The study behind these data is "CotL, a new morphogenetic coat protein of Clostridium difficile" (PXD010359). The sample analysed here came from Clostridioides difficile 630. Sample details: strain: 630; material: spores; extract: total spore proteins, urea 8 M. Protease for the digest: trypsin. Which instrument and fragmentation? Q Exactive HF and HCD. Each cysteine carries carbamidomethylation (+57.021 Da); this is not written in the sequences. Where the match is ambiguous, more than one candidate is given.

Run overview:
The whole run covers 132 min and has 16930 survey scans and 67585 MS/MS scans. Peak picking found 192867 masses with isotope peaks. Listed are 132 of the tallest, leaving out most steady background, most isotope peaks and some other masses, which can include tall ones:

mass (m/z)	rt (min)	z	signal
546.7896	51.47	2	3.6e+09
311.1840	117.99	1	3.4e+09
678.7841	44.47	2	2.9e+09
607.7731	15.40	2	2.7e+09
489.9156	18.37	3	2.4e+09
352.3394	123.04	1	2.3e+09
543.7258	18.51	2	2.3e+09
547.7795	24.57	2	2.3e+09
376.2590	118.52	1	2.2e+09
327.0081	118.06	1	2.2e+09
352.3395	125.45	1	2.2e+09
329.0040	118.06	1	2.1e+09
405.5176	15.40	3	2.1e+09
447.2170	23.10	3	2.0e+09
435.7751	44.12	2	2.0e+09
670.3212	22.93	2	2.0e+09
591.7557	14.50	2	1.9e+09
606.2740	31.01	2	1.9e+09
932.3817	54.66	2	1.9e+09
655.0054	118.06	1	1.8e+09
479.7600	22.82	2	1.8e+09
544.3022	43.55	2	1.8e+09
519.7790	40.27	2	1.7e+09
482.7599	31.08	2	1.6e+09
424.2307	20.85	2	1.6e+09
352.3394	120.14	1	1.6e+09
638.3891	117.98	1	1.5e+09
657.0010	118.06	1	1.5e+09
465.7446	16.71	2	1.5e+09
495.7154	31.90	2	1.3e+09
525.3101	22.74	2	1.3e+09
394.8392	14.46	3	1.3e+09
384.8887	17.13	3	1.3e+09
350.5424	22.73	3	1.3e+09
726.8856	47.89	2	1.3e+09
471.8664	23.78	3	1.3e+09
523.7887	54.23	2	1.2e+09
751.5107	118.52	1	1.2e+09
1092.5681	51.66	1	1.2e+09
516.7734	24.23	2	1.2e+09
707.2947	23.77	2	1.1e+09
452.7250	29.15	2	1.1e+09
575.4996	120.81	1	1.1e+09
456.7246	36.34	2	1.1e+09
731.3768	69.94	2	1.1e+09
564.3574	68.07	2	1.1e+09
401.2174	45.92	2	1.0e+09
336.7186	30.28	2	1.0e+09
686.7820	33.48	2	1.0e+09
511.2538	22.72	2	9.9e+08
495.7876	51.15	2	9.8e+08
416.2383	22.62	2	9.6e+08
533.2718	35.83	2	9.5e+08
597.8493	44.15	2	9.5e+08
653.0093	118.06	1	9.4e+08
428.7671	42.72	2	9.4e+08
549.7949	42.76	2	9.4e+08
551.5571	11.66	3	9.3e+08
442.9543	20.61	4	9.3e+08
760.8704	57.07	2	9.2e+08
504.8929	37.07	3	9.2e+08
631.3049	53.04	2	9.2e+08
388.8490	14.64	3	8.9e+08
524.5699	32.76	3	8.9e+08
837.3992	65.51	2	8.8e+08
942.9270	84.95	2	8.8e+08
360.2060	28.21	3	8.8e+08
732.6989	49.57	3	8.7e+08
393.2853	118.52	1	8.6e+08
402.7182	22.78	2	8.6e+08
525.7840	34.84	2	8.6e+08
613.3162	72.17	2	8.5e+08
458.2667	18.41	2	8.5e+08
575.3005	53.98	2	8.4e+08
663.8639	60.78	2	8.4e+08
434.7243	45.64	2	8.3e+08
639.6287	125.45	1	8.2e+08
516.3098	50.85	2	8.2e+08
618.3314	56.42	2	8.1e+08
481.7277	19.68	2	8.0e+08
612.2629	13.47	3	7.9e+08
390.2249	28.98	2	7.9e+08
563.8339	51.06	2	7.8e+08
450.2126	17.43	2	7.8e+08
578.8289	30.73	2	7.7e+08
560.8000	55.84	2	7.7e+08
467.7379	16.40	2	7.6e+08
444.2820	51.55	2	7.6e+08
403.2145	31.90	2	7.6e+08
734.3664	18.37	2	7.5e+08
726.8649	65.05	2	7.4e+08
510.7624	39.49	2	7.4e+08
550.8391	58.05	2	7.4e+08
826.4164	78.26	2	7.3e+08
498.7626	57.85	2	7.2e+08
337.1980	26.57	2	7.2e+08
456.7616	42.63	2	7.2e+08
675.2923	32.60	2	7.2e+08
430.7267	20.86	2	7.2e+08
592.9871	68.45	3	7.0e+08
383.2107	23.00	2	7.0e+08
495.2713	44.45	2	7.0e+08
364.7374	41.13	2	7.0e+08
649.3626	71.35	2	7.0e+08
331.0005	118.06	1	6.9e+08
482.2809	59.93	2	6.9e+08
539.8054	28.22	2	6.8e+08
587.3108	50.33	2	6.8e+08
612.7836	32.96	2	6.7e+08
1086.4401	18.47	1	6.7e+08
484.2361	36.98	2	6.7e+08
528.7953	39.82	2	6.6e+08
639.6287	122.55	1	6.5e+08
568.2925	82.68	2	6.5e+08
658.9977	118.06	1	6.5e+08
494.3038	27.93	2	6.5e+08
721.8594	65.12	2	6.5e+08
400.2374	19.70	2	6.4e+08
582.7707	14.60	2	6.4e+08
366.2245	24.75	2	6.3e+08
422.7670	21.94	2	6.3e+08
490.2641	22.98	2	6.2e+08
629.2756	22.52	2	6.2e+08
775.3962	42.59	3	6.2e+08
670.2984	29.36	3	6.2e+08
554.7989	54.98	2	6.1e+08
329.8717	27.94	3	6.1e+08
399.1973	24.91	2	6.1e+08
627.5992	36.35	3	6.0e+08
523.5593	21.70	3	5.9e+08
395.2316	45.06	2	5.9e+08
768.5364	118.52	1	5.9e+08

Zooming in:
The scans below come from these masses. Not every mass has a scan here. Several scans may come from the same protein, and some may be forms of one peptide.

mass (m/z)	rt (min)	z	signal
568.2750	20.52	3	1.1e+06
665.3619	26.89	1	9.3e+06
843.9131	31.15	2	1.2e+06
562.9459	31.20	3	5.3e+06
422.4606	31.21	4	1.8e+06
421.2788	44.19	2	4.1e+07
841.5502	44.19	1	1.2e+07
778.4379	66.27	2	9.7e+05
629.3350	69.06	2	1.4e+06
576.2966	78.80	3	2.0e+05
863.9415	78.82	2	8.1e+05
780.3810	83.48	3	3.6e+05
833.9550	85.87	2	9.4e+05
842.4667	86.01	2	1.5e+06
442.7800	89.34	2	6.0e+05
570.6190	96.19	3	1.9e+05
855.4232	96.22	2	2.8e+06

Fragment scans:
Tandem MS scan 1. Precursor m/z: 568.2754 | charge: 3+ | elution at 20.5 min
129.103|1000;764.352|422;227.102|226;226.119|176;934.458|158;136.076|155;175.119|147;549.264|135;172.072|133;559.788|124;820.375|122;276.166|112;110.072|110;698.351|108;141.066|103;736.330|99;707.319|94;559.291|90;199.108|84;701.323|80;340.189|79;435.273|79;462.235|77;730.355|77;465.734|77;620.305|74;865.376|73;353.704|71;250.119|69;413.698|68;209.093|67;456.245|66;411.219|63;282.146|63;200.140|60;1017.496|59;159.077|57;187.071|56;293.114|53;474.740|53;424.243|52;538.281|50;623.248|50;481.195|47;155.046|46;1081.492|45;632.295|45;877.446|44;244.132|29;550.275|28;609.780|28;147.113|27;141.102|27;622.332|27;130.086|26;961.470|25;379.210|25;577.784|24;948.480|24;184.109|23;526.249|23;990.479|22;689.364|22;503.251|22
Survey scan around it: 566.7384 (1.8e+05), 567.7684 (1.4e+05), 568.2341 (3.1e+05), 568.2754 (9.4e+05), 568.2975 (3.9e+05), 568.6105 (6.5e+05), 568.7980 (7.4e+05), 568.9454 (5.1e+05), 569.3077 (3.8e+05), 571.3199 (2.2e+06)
ID: DKGLAHM(ox)GIGSASGETR, probability 0.98
Assigned peaks:
129.103|1000 <n/a>;764.352|422 <y8+>;227.102|226 <b2-NH3+>;226.119|176 <b2-H2O+>;934.458|158 <y10+>;136.076|155 <n/a>;175.119|147 <y1+>;549.264|135 <y5+>;172.072|133 <n/a>;559.788|124 <n/a>;820.375|122 <n/a>;276.166|112 <y2+>;110.072|110 <H immonium>;698.351|108 <y15-CH4SO++>;141.066|103 <n/a>;736.330|99 <n/a>;707.319|94 <y7+>;559.291|90 <n/a>;199.108|84 <b4-NH3++>;701.323|80 <n/a>;340.189|79 <n/a>;435.273|79 <n/a>;462.235|77 <y4+>;730.355|77 <y15++>;465.734|77 <n/a>;620.305|74 <y6+>;865.376|73 <n/a>;353.704|71 <n/a>;250.119|69 <n/a>;413.698|68 <b8++>;209.093|67 <n/a>;456.245|66 <n/a>;411.219|63 <n/a>;282.146|63 <n/a>;200.140|60 <n/a>;1017.496|59 <y11-CH4SO+>;159.077|57 <n/a>;187.071|56 <n/a>;293.114|53 <n/a>;474.740|53 <n/a>;424.243|52 <n/a>;538.281|50 <n/a>;623.248|50 <n/a>;481.195|47 <n/a>;155.046|46 <n/a>;1081.492|45 <y11+>;632.295|45 <n/a>;877.446|44 <y9+>;244.132|29 <b2+>;550.275|28 <n/a>;609.780|28 <y12++>;147.113|27 <n/a>;141.102|27 <n/a>;622.332|27 <b6+>;130.086|26 <n/a>;961.470|25 <n/a>;379.210|25 <int. GLAH>;577.784|24 <b12++>;948.480|24 <n/a>;184.109|23 <n/a>;526.249|23 <n/a>;990.479|22 <n/a>;689.364|22 <n/a>;503.251|22 <n/a>

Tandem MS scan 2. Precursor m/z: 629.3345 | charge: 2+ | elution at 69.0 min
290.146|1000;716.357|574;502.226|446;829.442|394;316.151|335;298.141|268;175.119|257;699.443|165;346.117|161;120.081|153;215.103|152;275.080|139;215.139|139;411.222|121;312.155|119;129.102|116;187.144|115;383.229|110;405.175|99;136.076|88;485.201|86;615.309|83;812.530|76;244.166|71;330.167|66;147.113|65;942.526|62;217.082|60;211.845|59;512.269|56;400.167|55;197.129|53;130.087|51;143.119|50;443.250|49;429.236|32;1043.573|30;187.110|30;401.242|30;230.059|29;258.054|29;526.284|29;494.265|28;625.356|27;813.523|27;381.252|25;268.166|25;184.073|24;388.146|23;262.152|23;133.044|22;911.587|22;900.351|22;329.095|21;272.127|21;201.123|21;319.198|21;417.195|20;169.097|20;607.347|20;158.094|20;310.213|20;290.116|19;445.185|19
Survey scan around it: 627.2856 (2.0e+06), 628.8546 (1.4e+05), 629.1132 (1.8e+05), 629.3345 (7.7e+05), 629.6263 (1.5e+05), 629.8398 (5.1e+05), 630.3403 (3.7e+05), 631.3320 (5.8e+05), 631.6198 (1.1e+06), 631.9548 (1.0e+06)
ID: VDTLITIPN(deam)DR, probability 0.99
Assigned peaks:
290.146|1000 <y2+>;716.357|574 <y6+>;502.226|446 <y4+>;829.442|394 <y7+>;316.151|335 <b3+>;298.141|268 <b3-H2O+>;175.119|257 <y1+>;699.443|165 <n/a>;346.117|161 <n/a>;120.081|153 <n/a>;215.103|152 <b2+>;275.080|139 <n/a>;215.139|139 <int. TL>;411.222|121 <b4-H2O+>;312.155|119 <int. DTL-H2O>;129.102|116 <n/a>;187.144|115 <int. TL-CO>;383.229|110 <n/a>;405.175|99 <y3+>;136.076|88 <n/a>;485.201|86 <y4-NH3+>;615.309|83 <y5+>;812.530|76 <n/a>;244.166|71 <n/a>;330.167|66 <int. DTL>;147.113|65 <n/a>;942.526|62 <y8+>;217.082|60 <int. DT>;211.845|59 <n/a>;512.269|56 <n/a>;400.167|55 <n/a>;197.129|53 <int. TL-H2O>;130.087|51 <n/a>;143.119|50 <n/a>;443.250|49 <int. DTLI>;429.236|32 <b4+>;1043.573|30 <y9+>;187.110|30 <a2+>;401.242|30 <a4+>;230.059|29 <n/a>;258.054|29 <n/a>;526.284|29 <n/a>;494.265|28 <n/a>;625.356|27 <b6-H2O+>;813.523|27 <n/a>;381.252|25 <n/a>;268.166|25 <n/a>;184.073|24 <n/a>;388.146|23 <y3-NH3+>;262.152|23 <n/a>;133.044|22 <n/a>;911.587|22 <n/a>;900.351|22 <n/a>;329.095|21 <n/a>;272.127|21 <n/a>;201.123|21 <n/a>;319.198|21 <n/a>;417.195|20 <n/a>;169.097|20 <n/a>;607.347|20 <n/a>;158.094|20 <y1-NH3+>;310.213|20 <n/a>;290.116|19 <n/a>;445.185|19 <n/a>

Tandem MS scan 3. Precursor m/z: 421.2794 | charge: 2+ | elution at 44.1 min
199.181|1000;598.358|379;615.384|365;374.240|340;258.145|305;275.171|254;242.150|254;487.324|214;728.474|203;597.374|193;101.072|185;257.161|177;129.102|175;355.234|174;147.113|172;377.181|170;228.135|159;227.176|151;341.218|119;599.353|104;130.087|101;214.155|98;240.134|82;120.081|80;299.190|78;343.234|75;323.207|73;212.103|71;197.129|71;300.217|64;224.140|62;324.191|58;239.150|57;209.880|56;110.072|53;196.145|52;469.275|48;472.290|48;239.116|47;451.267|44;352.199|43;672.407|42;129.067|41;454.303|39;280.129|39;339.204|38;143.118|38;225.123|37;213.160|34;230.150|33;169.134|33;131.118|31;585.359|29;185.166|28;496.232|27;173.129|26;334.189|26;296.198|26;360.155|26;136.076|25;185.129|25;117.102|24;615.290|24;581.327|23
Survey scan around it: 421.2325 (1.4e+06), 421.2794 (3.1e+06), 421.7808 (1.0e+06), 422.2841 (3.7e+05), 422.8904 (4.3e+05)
ID: LLQIVQK, probability 0.99
Assigned peaks:
199.181|1000 <a2+>;598.358|379 <y5-NH3+>;615.384|365 <y5+>;374.240|340 <y3+>;258.145|305 <y2-NH3+>;275.171|254 <y2+>;242.150|254 <int. LQ>;487.324|214 <y4+>;728.474|203 <y6+>;597.374|193 <n/a>;101.072|185 <Q immonium>;257.161|177 <y2-H2O+>;129.102|175 <y1-H2O+>;355.234|174 <b3+>;147.113|172 <y1+>;377.181|170 <n/a>;228.135|159 <int. VQ>;227.176|151 <b2+>;341.218|119 <int. QIV>;599.353|104 <n/a>;130.087|101 <y1-NH3+>;214.155|98 <int. LQ-CO>;240.134|82 <n/a>;120.081|80 <n/a>;299.190|78 <n/a>;343.234|75 <n/a>;323.207|73 <n/a>;212.103|71 <n/a>;197.129|71 <n/a>;300.217|64 <n/a>;224.140|62 <n/a>;324.191|58 <n/a>;239.150|57 <n/a>;209.880|56 <n/a>;110.072|53 <n/a>;196.145|52 <n/a>;469.275|48 <int. QIVQ>;472.290|48 <n/a>;239.116|47 <n/a>;451.267|44 <n/a>;352.199|43 <n/a>;672.407|42 <n/a>;129.067|41 <n/a>;454.303|39 <int. LQIV>;280.129|39 <n/a>;339.204|38 <n/a>;143.118|38 <n/a>;225.123|37 <n/a>;213.160|34 <int. IV>;230.150|33 <n/a>;169.134|33 <n/a>;131.118|31 <n/a>;585.359|29 <n/a>;185.166|28 <int. IV-CO>;496.232|27 <n/a>;173.129|26 <n/a>;334.189|26 <n/a>;296.198|26 <n/a>;360.155|26 <n/a>;136.076|25 <n/a>;185.129|25 <n/a>;117.102|24 <n/a>;615.290|24 <n/a>;581.327|23 <n/a>

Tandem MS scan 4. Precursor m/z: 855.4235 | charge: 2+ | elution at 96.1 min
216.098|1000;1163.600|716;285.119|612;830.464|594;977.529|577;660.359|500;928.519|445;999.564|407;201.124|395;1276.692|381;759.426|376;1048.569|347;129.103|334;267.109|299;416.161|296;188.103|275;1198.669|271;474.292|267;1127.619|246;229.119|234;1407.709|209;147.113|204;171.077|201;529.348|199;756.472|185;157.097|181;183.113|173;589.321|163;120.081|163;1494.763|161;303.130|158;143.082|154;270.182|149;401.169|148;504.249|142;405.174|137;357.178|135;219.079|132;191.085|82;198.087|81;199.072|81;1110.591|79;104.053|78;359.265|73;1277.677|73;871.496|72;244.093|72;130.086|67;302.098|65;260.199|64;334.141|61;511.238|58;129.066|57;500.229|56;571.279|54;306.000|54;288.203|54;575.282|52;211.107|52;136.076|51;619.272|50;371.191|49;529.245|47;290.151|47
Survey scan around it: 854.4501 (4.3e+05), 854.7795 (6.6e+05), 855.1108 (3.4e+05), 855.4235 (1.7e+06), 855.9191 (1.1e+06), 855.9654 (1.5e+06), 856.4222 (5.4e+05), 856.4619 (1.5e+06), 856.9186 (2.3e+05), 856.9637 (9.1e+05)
ID: NTSMLDAFAVADDVLK, probability 0.99
Assigned peaks:
216.098|1000 <b2+>;1163.600|716 <y11+>;285.119|612 <b3-H2O+>;830.464|594 <y8+>;977.529|577 <y9+>;660.359|500 <y6+>;928.519|445 <n/a>;999.564|407 <n/a>;201.124|395 <int. LD-CO>;1276.692|381 <y12+>;759.426|376 <y7+>;1048.569|347 <y10+>;129.103|334 <y1-H2O+>;267.109|299 <n/a>;416.161|296 <b4-H2O+>;188.103|275 <a2+>;1198.669|271 <n/a>;474.292|267 <y4+>;1127.619|246 <n/a>;229.119|234 <int. LD>;1407.709|209 <y13+>;147.113|204 <y1+>;171.077|201 <n/a>;529.348|199 <n/a>;756.472|185 <n/a>;157.097|181 <n/a>;183.113|173 <n/a>;589.321|163 <y5+>;120.081|163 <F immonium>;1494.763|161 <y14+>;303.130|158 <b3+>;143.082|154 <n/a>;270.182|149 <n/a>;401.169|148 <int. VADD>;504.249|142 <n/a>;405.174|137 <n/a>;357.178|135 <int. AVAD>;219.079|132 <int. SM>;191.085|82 <int. SM-CO>;198.087|81 <b2-H2O+>;199.072|81 <b2-NH3+>;1110.591|79 <n/a>;104.053|78 <M immonium>;359.265|73 <y3+>;1277.677|73 <n/a>;871.496|72 <n/a>;244.093|72 <n/a>;130.086|67 <y1-NH3+>;302.098|65 <int. ADD>;260.199|64 <y2+>;334.141|61 <int. DAF>;511.238|58 <n/a>;129.066|57 <n/a>;500.229|56 <n/a>;571.279|54 <n/a>;306.000|54 <n/a>;288.203|54 <n/a>;575.282|52 <n/a>;211.107|52 <n/a>;136.076|51 <n/a>;619.272|50 <n/a>;371.191|49 <n/a>;529.245|47 <b5-H2O+>;290.151|47 <int. AFA>

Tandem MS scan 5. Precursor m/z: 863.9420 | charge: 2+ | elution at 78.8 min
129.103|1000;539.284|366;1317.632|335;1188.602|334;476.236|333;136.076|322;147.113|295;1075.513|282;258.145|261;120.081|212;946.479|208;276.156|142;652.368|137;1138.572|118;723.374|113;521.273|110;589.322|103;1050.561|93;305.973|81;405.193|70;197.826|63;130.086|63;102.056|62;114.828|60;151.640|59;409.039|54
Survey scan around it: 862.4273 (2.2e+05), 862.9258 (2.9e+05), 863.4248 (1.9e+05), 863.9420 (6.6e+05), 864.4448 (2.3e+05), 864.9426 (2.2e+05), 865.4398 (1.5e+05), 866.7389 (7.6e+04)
ID: (pyro)-QAVKEIEEEVIAEEK, probability 0.99
Assigned peaks:
129.103|1000 <y1-H2O+>;539.284|366 <b5+>;1317.632|335 <y11+>;1188.602|334 <y10+>;476.236|333 <y4+>;136.076|322 <n/a>;147.113|295 <y1+>;1075.513|282 <y9+>;258.145|261 <y2-H2O+>;120.081|212 <n/a>;946.479|208 <y8+>;276.156|142 <y2+>;652.368|137 <b6+>;1138.572|118 <b10+>;723.374|113 <y12++>;521.273|110 <b5-H2O+>;589.322|103 <y5+>;1050.561|93 <n/a>;305.973|81 <n/a>;405.193|70 <n/a>;197.826|63 <n/a>;130.086|63 <y1-NH3+>;102.056|62 <E immonium>;114.828|60 <n/a>;151.640|59 <n/a>;409.039|54 <n/a>

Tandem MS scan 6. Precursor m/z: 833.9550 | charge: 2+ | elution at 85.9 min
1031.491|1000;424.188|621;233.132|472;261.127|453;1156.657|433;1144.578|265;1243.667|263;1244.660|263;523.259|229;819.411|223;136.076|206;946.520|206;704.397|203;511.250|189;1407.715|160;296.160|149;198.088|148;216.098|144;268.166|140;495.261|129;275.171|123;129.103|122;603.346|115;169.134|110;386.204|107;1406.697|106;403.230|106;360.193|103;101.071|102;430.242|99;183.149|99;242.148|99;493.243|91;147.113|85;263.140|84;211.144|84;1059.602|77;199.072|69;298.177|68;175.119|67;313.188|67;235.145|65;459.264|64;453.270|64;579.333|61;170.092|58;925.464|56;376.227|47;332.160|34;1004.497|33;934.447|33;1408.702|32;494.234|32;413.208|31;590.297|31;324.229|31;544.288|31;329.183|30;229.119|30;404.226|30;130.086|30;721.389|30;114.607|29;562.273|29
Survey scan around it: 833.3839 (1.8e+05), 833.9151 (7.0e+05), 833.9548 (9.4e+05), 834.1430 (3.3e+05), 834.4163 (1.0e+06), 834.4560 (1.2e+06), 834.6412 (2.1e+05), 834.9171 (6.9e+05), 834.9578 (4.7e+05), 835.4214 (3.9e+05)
ID: (pyro)-QAIQSPLLETSIQGAK, probability 0.99
Assigned peaks:
1031.491|1000 <n/a>;424.188|621 <n/a>;233.132|472 <n/a>;261.127|453 <n/a>;1156.657|433 <y11+>;1144.578|265 <n/a>;1243.667|263 <n/a>;1244.660|263 <n/a>;523.259|229 <n/a>;819.411|223 <n/a>;136.076|206 <n/a>;946.520|206 <y9+>;704.397|203 <y7+>;511.250|189 <b5+>;1407.715|160 <n/a>;296.160|149 <b3+>;198.088|148 <n/a>;216.098|144 <n/a>;268.166|140 <a3+>;495.261|129 <n/a>;275.171|123 <y3+>;129.103|122 <y1-H2O+>;603.346|115 <y6+>;169.134|110 <n/a>;386.204|107 <y4-NH3+>;1406.697|106 <n/a>;403.230|106 <y4+>;360.193|103 <n/a>;101.071|102 <Q immonium>;430.242|99 <n/a>;183.149|99 <n/a>;242.148|99 <n/a>;493.243|91 <b5-H2O+>;147.113|85 <y1+>;263.140|84 <n/a>;211.144|84 <n/a>;1059.602|77 <y10+>;199.072|69 <n/a>;298.177|68 <int. SPL>;175.119|67 <n/a>;313.188|67 <int. AIQ>;235.145|65 <n/a>;459.264|64 <n/a>;453.270|64 <int. PLLE>;579.333|61 <n/a>;170.092|58 <n/a>;925.464|56 <n/a>;376.227|47 <n/a>;332.160|34 <n/a>;1004.497|33 <n/a>;934.447|33 <n/a>;1408.702|32 <n/a>;494.234|32 <n/a>;413.208|31 <n/a>;590.297|31 <b6-H2O+>;324.229|31 <int. PLL>;544.288|31 <n/a>;329.183|30 <int. IQS>;229.119|30 <n/a>;404.226|30 <n/a>;130.086|30 <y1-NH3+>;721.389|30 <b7+>;114.607|29 <n/a>;562.273|29 <n/a>
Likely also present: M(ox)IYVIPDFQNPTGR [z=2] - 175.119 y1+; 261.127 b2+; 424.188 b3+; 430.242 y4+; 523.259 b4+; 819.411 y7+; 1031.491 y9+; 1144.578 y10+; 1406.697 y12+

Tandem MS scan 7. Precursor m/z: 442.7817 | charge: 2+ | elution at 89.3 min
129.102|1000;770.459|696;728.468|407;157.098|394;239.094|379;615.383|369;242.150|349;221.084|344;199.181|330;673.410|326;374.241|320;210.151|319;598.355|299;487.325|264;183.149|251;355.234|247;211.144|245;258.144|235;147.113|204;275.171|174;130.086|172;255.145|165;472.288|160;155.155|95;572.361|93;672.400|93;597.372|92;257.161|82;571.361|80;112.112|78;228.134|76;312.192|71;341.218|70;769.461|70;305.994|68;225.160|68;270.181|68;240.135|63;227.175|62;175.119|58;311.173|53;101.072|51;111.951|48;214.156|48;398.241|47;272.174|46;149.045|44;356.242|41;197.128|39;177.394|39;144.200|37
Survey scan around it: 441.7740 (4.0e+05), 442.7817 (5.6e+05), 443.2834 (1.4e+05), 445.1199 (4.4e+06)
Relative to scan 3, this peptide measures about 43.00 Da heavier. The peaks in common include scan 3's y1+, y2+, y3+, y4+, y5+ and y6+. Shifted by that mass: that scan's b2+ to 270.181, b3+ to 398.241.
ID: (carb)-LLQIVQK, probability 0.85; alternatively anything else, probability 0.15
Assigned peaks:
129.102|1000 <a1+>;770.459|696 <n/a>;728.468|407 <y6+>;157.098|394 <b1+>;239.094|379 <n/a>;615.383|369 <y5+>;242.150|349 <int. LQ>;221.084|344 <n/a>;199.181|330 <n/a>;673.410|326 <n/a>;374.241|320 <y3+>;210.151|319 <n/a>;598.355|299 <y5-NH3+>;487.325|264 <y4+>;183.149|251 <n/a>;355.234|247 <int. LQI>;211.144|245 <n/a>;258.144|235 <y2-NH3+>;147.113|204 <y1+>;275.171|174 <y2+>;130.086|172 <y1-NH3+>;255.145|165 <n/a>;472.288|160 <n/a>;155.155|95 <n/a>;572.361|93 <n/a>;672.400|93 <n/a>;597.372|92 <n/a>;257.161|82 <y2-H2O+>;571.361|80 <n/a>;112.112|78 <n/a>;228.134|76 <int. VQ>;312.192|71 <n/a>;341.218|70 <int. QIV>;769.461|70 <n/a>;305.994|68 <n/a>;225.160|68 <n/a>;270.181|68 <b2+>;240.135|63 <n/a>;227.175|62 <n/a>;175.119|58 <n/a>;311.173|53 <n/a>;101.072|51 <Q immonium>;111.951|48 <n/a>;214.156|48 <int. LQ-CO>;398.241|47 <b3+>;272.174|46 <n/a>;149.045|44 <n/a>;356.242|41 <n/a>;197.128|39 <n/a>;177.394|39 <n/a>;144.200|37 <n/a>

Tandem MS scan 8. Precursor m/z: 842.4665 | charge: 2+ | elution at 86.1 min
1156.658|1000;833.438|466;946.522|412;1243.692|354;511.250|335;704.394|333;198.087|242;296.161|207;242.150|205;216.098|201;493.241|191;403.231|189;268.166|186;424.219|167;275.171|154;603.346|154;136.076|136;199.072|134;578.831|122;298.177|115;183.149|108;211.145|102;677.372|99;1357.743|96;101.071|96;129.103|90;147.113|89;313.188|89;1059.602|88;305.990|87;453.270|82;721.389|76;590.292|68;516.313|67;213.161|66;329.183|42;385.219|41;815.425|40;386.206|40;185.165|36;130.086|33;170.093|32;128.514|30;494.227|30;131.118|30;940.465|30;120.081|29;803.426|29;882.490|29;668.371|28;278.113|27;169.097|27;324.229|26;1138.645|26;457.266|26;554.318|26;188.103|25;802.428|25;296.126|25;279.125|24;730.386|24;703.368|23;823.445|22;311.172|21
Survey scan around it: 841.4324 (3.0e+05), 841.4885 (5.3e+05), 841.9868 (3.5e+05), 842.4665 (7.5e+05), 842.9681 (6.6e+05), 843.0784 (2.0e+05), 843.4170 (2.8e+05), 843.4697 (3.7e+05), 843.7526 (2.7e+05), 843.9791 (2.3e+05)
Compared with scan 6, the neutral mass is about 17.02 Da heavier. The peaks in common include scan 6's y1+, y3+, y4+, y6+, y7+, y9+, y10+ and y11+. Moved by the same mass: that scan's b3+ to 313.188.
ID: QAIQSPLLETSIQGAK, probability 0.98
Assigned peaks:
1156.658|1000 <y11+>;833.438|466 <y8+>;946.522|412 <y9+>;1243.692|354 <y12+>;511.250|335 <b5-NH3+>;704.394|333 <y7+>;198.087|242 <int. QS-H2O>;296.161|207 <b3-NH3+>;242.150|205 <int. IQ>;216.098|201 <int. QS>;493.241|191 <n/a>;403.231|189 <y4+>;268.166|186 <n/a>;424.219|167 <b4-NH3+>;275.171|154 <y3+>;603.346|154 <y6+>;136.076|136 <n/a>;199.072|134 <n/a>;578.831|122 <y11++>;298.177|115 <int. SPL>;183.149|108 <int. PL-CO>;211.145|102 <int. PL>;677.372|99 <y13-H2O++>;1357.743|96 <n/a>;101.071|96 <a1+>;129.103|90 <y1-H2O+>;147.113|89 <y1+>;313.188|89 <b3+>;1059.602|88 <y10+>;305.990|87 <n/a>;453.270|82 <int. PLLE>;721.389|76 <b7-NH3+>;590.292|68 <n/a>;516.313|67 <y5+>;213.161|66 <n/a>;329.183|42 <int. IQS>;385.219|41 <y4-H2O+>;815.425|40 <y8-H2O+>;386.206|40 <y4-NH3+>;185.165|36 <n/a>;130.086|33 <y1-NH3+>;170.093|32 <n/a>;128.514|30 <n/a>;494.227|30 <n/a>;131.118|30 <n/a>;940.465|30 <n/a>;120.081|29 <n/a>;803.426|29 <n/a>;882.490|29 <n/a>;668.371|28 <n/a>;278.113|27 <n/a>;169.097|27 <n/a>;324.229|26 <int. PLL>;1138.645|26 <y11-H2O+>;457.266|26 <int. LLET>;554.318|26 <int. PLLET>;188.103|25 <int. QS-CO>;802.428|25 <n/a>;296.126|25 <n/a>;279.125|24 <n/a>;730.386|24 <n/a>;703.368|23 <n/a>;823.445|22 <n/a>;311.172|21 <int. IQS-H2O>

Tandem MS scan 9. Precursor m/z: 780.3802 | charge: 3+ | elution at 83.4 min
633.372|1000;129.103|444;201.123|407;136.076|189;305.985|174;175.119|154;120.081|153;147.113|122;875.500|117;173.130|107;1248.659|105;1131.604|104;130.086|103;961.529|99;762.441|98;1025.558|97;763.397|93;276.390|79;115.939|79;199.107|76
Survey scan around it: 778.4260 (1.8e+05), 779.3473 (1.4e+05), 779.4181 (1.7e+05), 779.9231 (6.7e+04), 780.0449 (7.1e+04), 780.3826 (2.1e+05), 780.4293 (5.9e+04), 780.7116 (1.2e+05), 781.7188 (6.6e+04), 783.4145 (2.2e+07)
ID: KASIIEEDDDESMEIPTFLR isolated at M+1, probability 0.60; alternatively anything else, probability 0.40
Assigned peaks:
633.372|1000 <y5+>;129.103|444 <n/a>;201.123|407 <n/a>;136.076|189 <n/a>;305.985|174 <n/a>;175.119|154 <y1+>;120.081|153 <F immonium>;147.113|122 <n/a>;875.500|117 <y7+>;173.130|107 <n/a>;1248.659|105 <n/a>;1131.604|104 <n/a>;130.086|103 <n/a>;961.529|99 <n/a>;762.441|98 <n/a>;1025.558|97 <n/a>;763.397|93 <n/a>;276.390|79 <n/a>;115.939|79 <n/a>;199.107|76 <n/a>

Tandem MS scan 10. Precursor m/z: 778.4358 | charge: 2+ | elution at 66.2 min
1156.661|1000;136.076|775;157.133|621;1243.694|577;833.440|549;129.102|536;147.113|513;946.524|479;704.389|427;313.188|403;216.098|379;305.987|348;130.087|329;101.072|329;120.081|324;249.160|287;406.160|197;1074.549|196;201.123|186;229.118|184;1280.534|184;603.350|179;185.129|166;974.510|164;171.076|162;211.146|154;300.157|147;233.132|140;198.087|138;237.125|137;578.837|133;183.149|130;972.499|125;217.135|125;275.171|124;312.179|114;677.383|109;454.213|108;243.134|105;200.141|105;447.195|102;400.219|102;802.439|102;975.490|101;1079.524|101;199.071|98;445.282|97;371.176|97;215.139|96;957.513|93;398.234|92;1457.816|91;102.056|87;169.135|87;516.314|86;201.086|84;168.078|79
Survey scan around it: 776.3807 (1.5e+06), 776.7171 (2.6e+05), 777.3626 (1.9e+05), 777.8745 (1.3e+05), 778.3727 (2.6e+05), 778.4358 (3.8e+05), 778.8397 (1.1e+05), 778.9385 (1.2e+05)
Relative to scan 8, this peptide measures about 128.06 Da lighter. Recurring here: that scan's y5+, y6+, y7+, y8+, y9+, y11+, y11++ and y12+. Shifted by that mass: scan 8's b3+ to 185.129 (b2+ here).
ID: AIQSPLLETSIQGAK, probability 0.99
Assigned peaks:
1156.661|1000 <y11+>;136.076|775 <n/a>;157.133|621 <a2+>;1243.694|577 <y12+>;833.440|549 <y8+>;129.102|536 <y1-H2O+>;147.113|513 <y1+>;946.524|479 <y9+>;704.389|427 <y7+>;313.188|403 <b3+>;216.098|379 <int. QS>;305.987|348 <n/a>;130.087|329 <y1-NH3+>;101.072|329 <Q immonium>;120.081|324 <n/a>;249.160|287 <n/a>;406.160|197 <n/a>;1074.549|196 <n/a>;201.123|186 <y2-NH3+>;229.118|184 <n/a>;1280.534|184 <n/a>;603.350|179 <y6+>;185.129|166 <b2+>;974.510|164 <n/a>;171.076|162 <n/a>;211.146|154 <int. PL>;300.157|147 <n/a>;233.132|140 <n/a>;198.087|138 <int. QS-H2O>;237.125|137 <n/a>;578.837|133 <y11++>;183.149|130 <int. PL-CO>;972.499|125 <n/a>;217.135|125 <n/a>;275.171|124 <y3+>;312.179|114 <n/a>;677.383|109 <y13-H2O++>;454.213|108 <n/a>;243.134|105 <int. LE>;200.141|105 <y2-H2O+>;447.195|102 <n/a>;400.219|102 <b4+>;802.439|102 <n/a>;975.490|101 <n/a>;1079.524|101 <n/a>;199.071|98 <n/a>;445.282|97 <n/a>;371.176|97 <n/a>;215.139|96 <int. LE-CO>;957.513|93 <n/a>;398.234|92 <n/a>;1457.816|91 <n/a>;102.056|87 <E immonium>;169.135|87 <n/a>;516.314|86 <y5+>;201.086|84 <n/a>;168.078|79 <n/a>

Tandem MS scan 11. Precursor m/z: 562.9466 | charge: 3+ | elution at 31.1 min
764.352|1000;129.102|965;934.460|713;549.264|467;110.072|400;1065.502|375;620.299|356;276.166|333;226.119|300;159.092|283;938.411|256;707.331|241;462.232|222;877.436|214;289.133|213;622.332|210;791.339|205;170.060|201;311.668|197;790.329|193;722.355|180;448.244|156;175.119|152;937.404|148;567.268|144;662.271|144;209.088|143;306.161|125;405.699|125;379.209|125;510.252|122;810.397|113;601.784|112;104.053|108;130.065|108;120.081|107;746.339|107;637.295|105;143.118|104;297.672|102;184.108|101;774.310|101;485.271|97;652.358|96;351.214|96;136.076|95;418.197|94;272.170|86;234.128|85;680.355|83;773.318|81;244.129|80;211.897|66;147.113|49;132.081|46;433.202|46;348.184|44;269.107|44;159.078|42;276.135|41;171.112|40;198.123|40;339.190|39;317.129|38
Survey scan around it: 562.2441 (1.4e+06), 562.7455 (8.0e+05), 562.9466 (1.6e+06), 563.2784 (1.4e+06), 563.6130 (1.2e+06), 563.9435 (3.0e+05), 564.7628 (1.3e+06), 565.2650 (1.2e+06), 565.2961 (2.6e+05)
Against scan 1, this peptide measures about 15.99 Da lighter. The peaks in common include scan 1's y2+, y4+, y5+, y6+, y7+, y8+, y9+ and y10+. Moved by the same mass, divided by the ion's charge: scan 1's b8++ to 405.699, y11+ to 1065.502, y12++ to 601.784, y15++ to 722.355.
ID: DKGLAHMGIGSASGETR, probability 0.98
Assigned peaks:
764.352|1000 <y8+>;129.102|965 <n/a>;934.460|713 <y10+>;549.264|467 <y5+>;110.072|400 <H immonium>;1065.502|375 <y11+>;620.299|356 <y6+>;276.166|333 <y2+>;226.119|300 <b2-H2O+>;159.092|283 <n/a>;938.411|256 <n/a>;707.331|241 <y7+>;462.232|222 <y4+>;877.436|214 <y9+>;289.133|213 <n/a>;622.332|210 <b6+>;791.339|205 <n/a>;170.060|201 <n/a>;311.668|197 <b6++>;790.329|193 <n/a>;722.355|180 <y15++>;448.244|156 <n/a>;175.119|152 <y1+>;937.404|148 <n/a>;567.268|144 <n/a>;662.271|144 <n/a>;209.088|143 <n/a>;306.161|125 <n/a>;405.699|125 <b8++>;379.209|125 <int. GLAH>;510.252|122 <n/a>;810.397|113 <b8+>;601.784|112 <y12++>;104.053|108 <M immonium>;130.065|108 <n/a>;120.081|107 <n/a>;746.339|107 <y8-H2O+>;637.295|105 <y13++>;143.118|104 <int. GL-CO>;297.672|102 <n/a>;184.108|101 <n/a>;774.310|101 <n/a>;485.271|97 <b5+>;652.358|96 <n/a>;351.214|96 <n/a>;136.076|95 <n/a>;418.197|94 <n/a>;272.170|86 <n/a>;234.128|85 <n/a>;680.355|83 <n/a>;773.318|81 <n/a>;244.129|80 <b2+>;211.897|66 <n/a>;147.113|49 <n/a>;132.081|46 <n/a>;433.202|46 <n/a>;348.184|44 <n/a>;269.107|44 <int. HM>;159.078|42 <int. SA>;276.135|41 <n/a>;171.112|40 <int. GL>;198.123|40 <n/a>;339.190|39 <n/a>;317.129|38 <n/a>

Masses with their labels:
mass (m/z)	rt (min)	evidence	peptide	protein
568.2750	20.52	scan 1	DKGLAHM(ox)GIGSASGETR	ftsZ
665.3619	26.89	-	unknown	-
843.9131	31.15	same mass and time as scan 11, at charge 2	DKGLAHMGIGSASGETR	ftsZ
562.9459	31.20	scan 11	DKGLAHMGIGSASGETR	ftsZ
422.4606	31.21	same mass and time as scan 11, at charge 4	DKGLAHMGIGSASGETR	ftsZ
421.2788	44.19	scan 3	LLQIVQK	ftsZ
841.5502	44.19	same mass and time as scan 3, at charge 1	LLQIVQK	ftsZ
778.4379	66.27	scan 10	AIQSPLLETSIQGAK	ftsZ
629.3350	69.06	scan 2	VDTLITIPN(deam)DR	ftsZ
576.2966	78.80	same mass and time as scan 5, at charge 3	(pyro)-QAVKEIEEEVIAEEK	ftsZ
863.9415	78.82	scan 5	(pyro)-QAVKEIEEEVIAEEK	ftsZ
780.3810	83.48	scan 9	KASIIEEDDDESMEIPTFLR isolated at M+1 (uncertain)	ftsZ, if the peptide is right
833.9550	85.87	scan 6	(pyro)-QAIQSPLLETSIQGAK	ftsZ
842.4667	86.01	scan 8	QAIQSPLLETSIQGAK	ftsZ
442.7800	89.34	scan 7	(carb)-LLQIVQK	ftsZ
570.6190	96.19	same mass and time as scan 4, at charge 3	NTSMLDAFAVADDVLK	ftsZ
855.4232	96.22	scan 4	NTSMLDAFAVADDVLK	ftsZ

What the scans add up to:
- Scans 1, 2, 3, 4, 5, 6, 7, 8, 10 and 11: 7 peptides of Cell division protein FtsZ (ftsZ, Q182X9). These scans cover residues 159-192, 221-237, 244-259 and 344-358 of its 386 residues. Scan 9 may belong here too.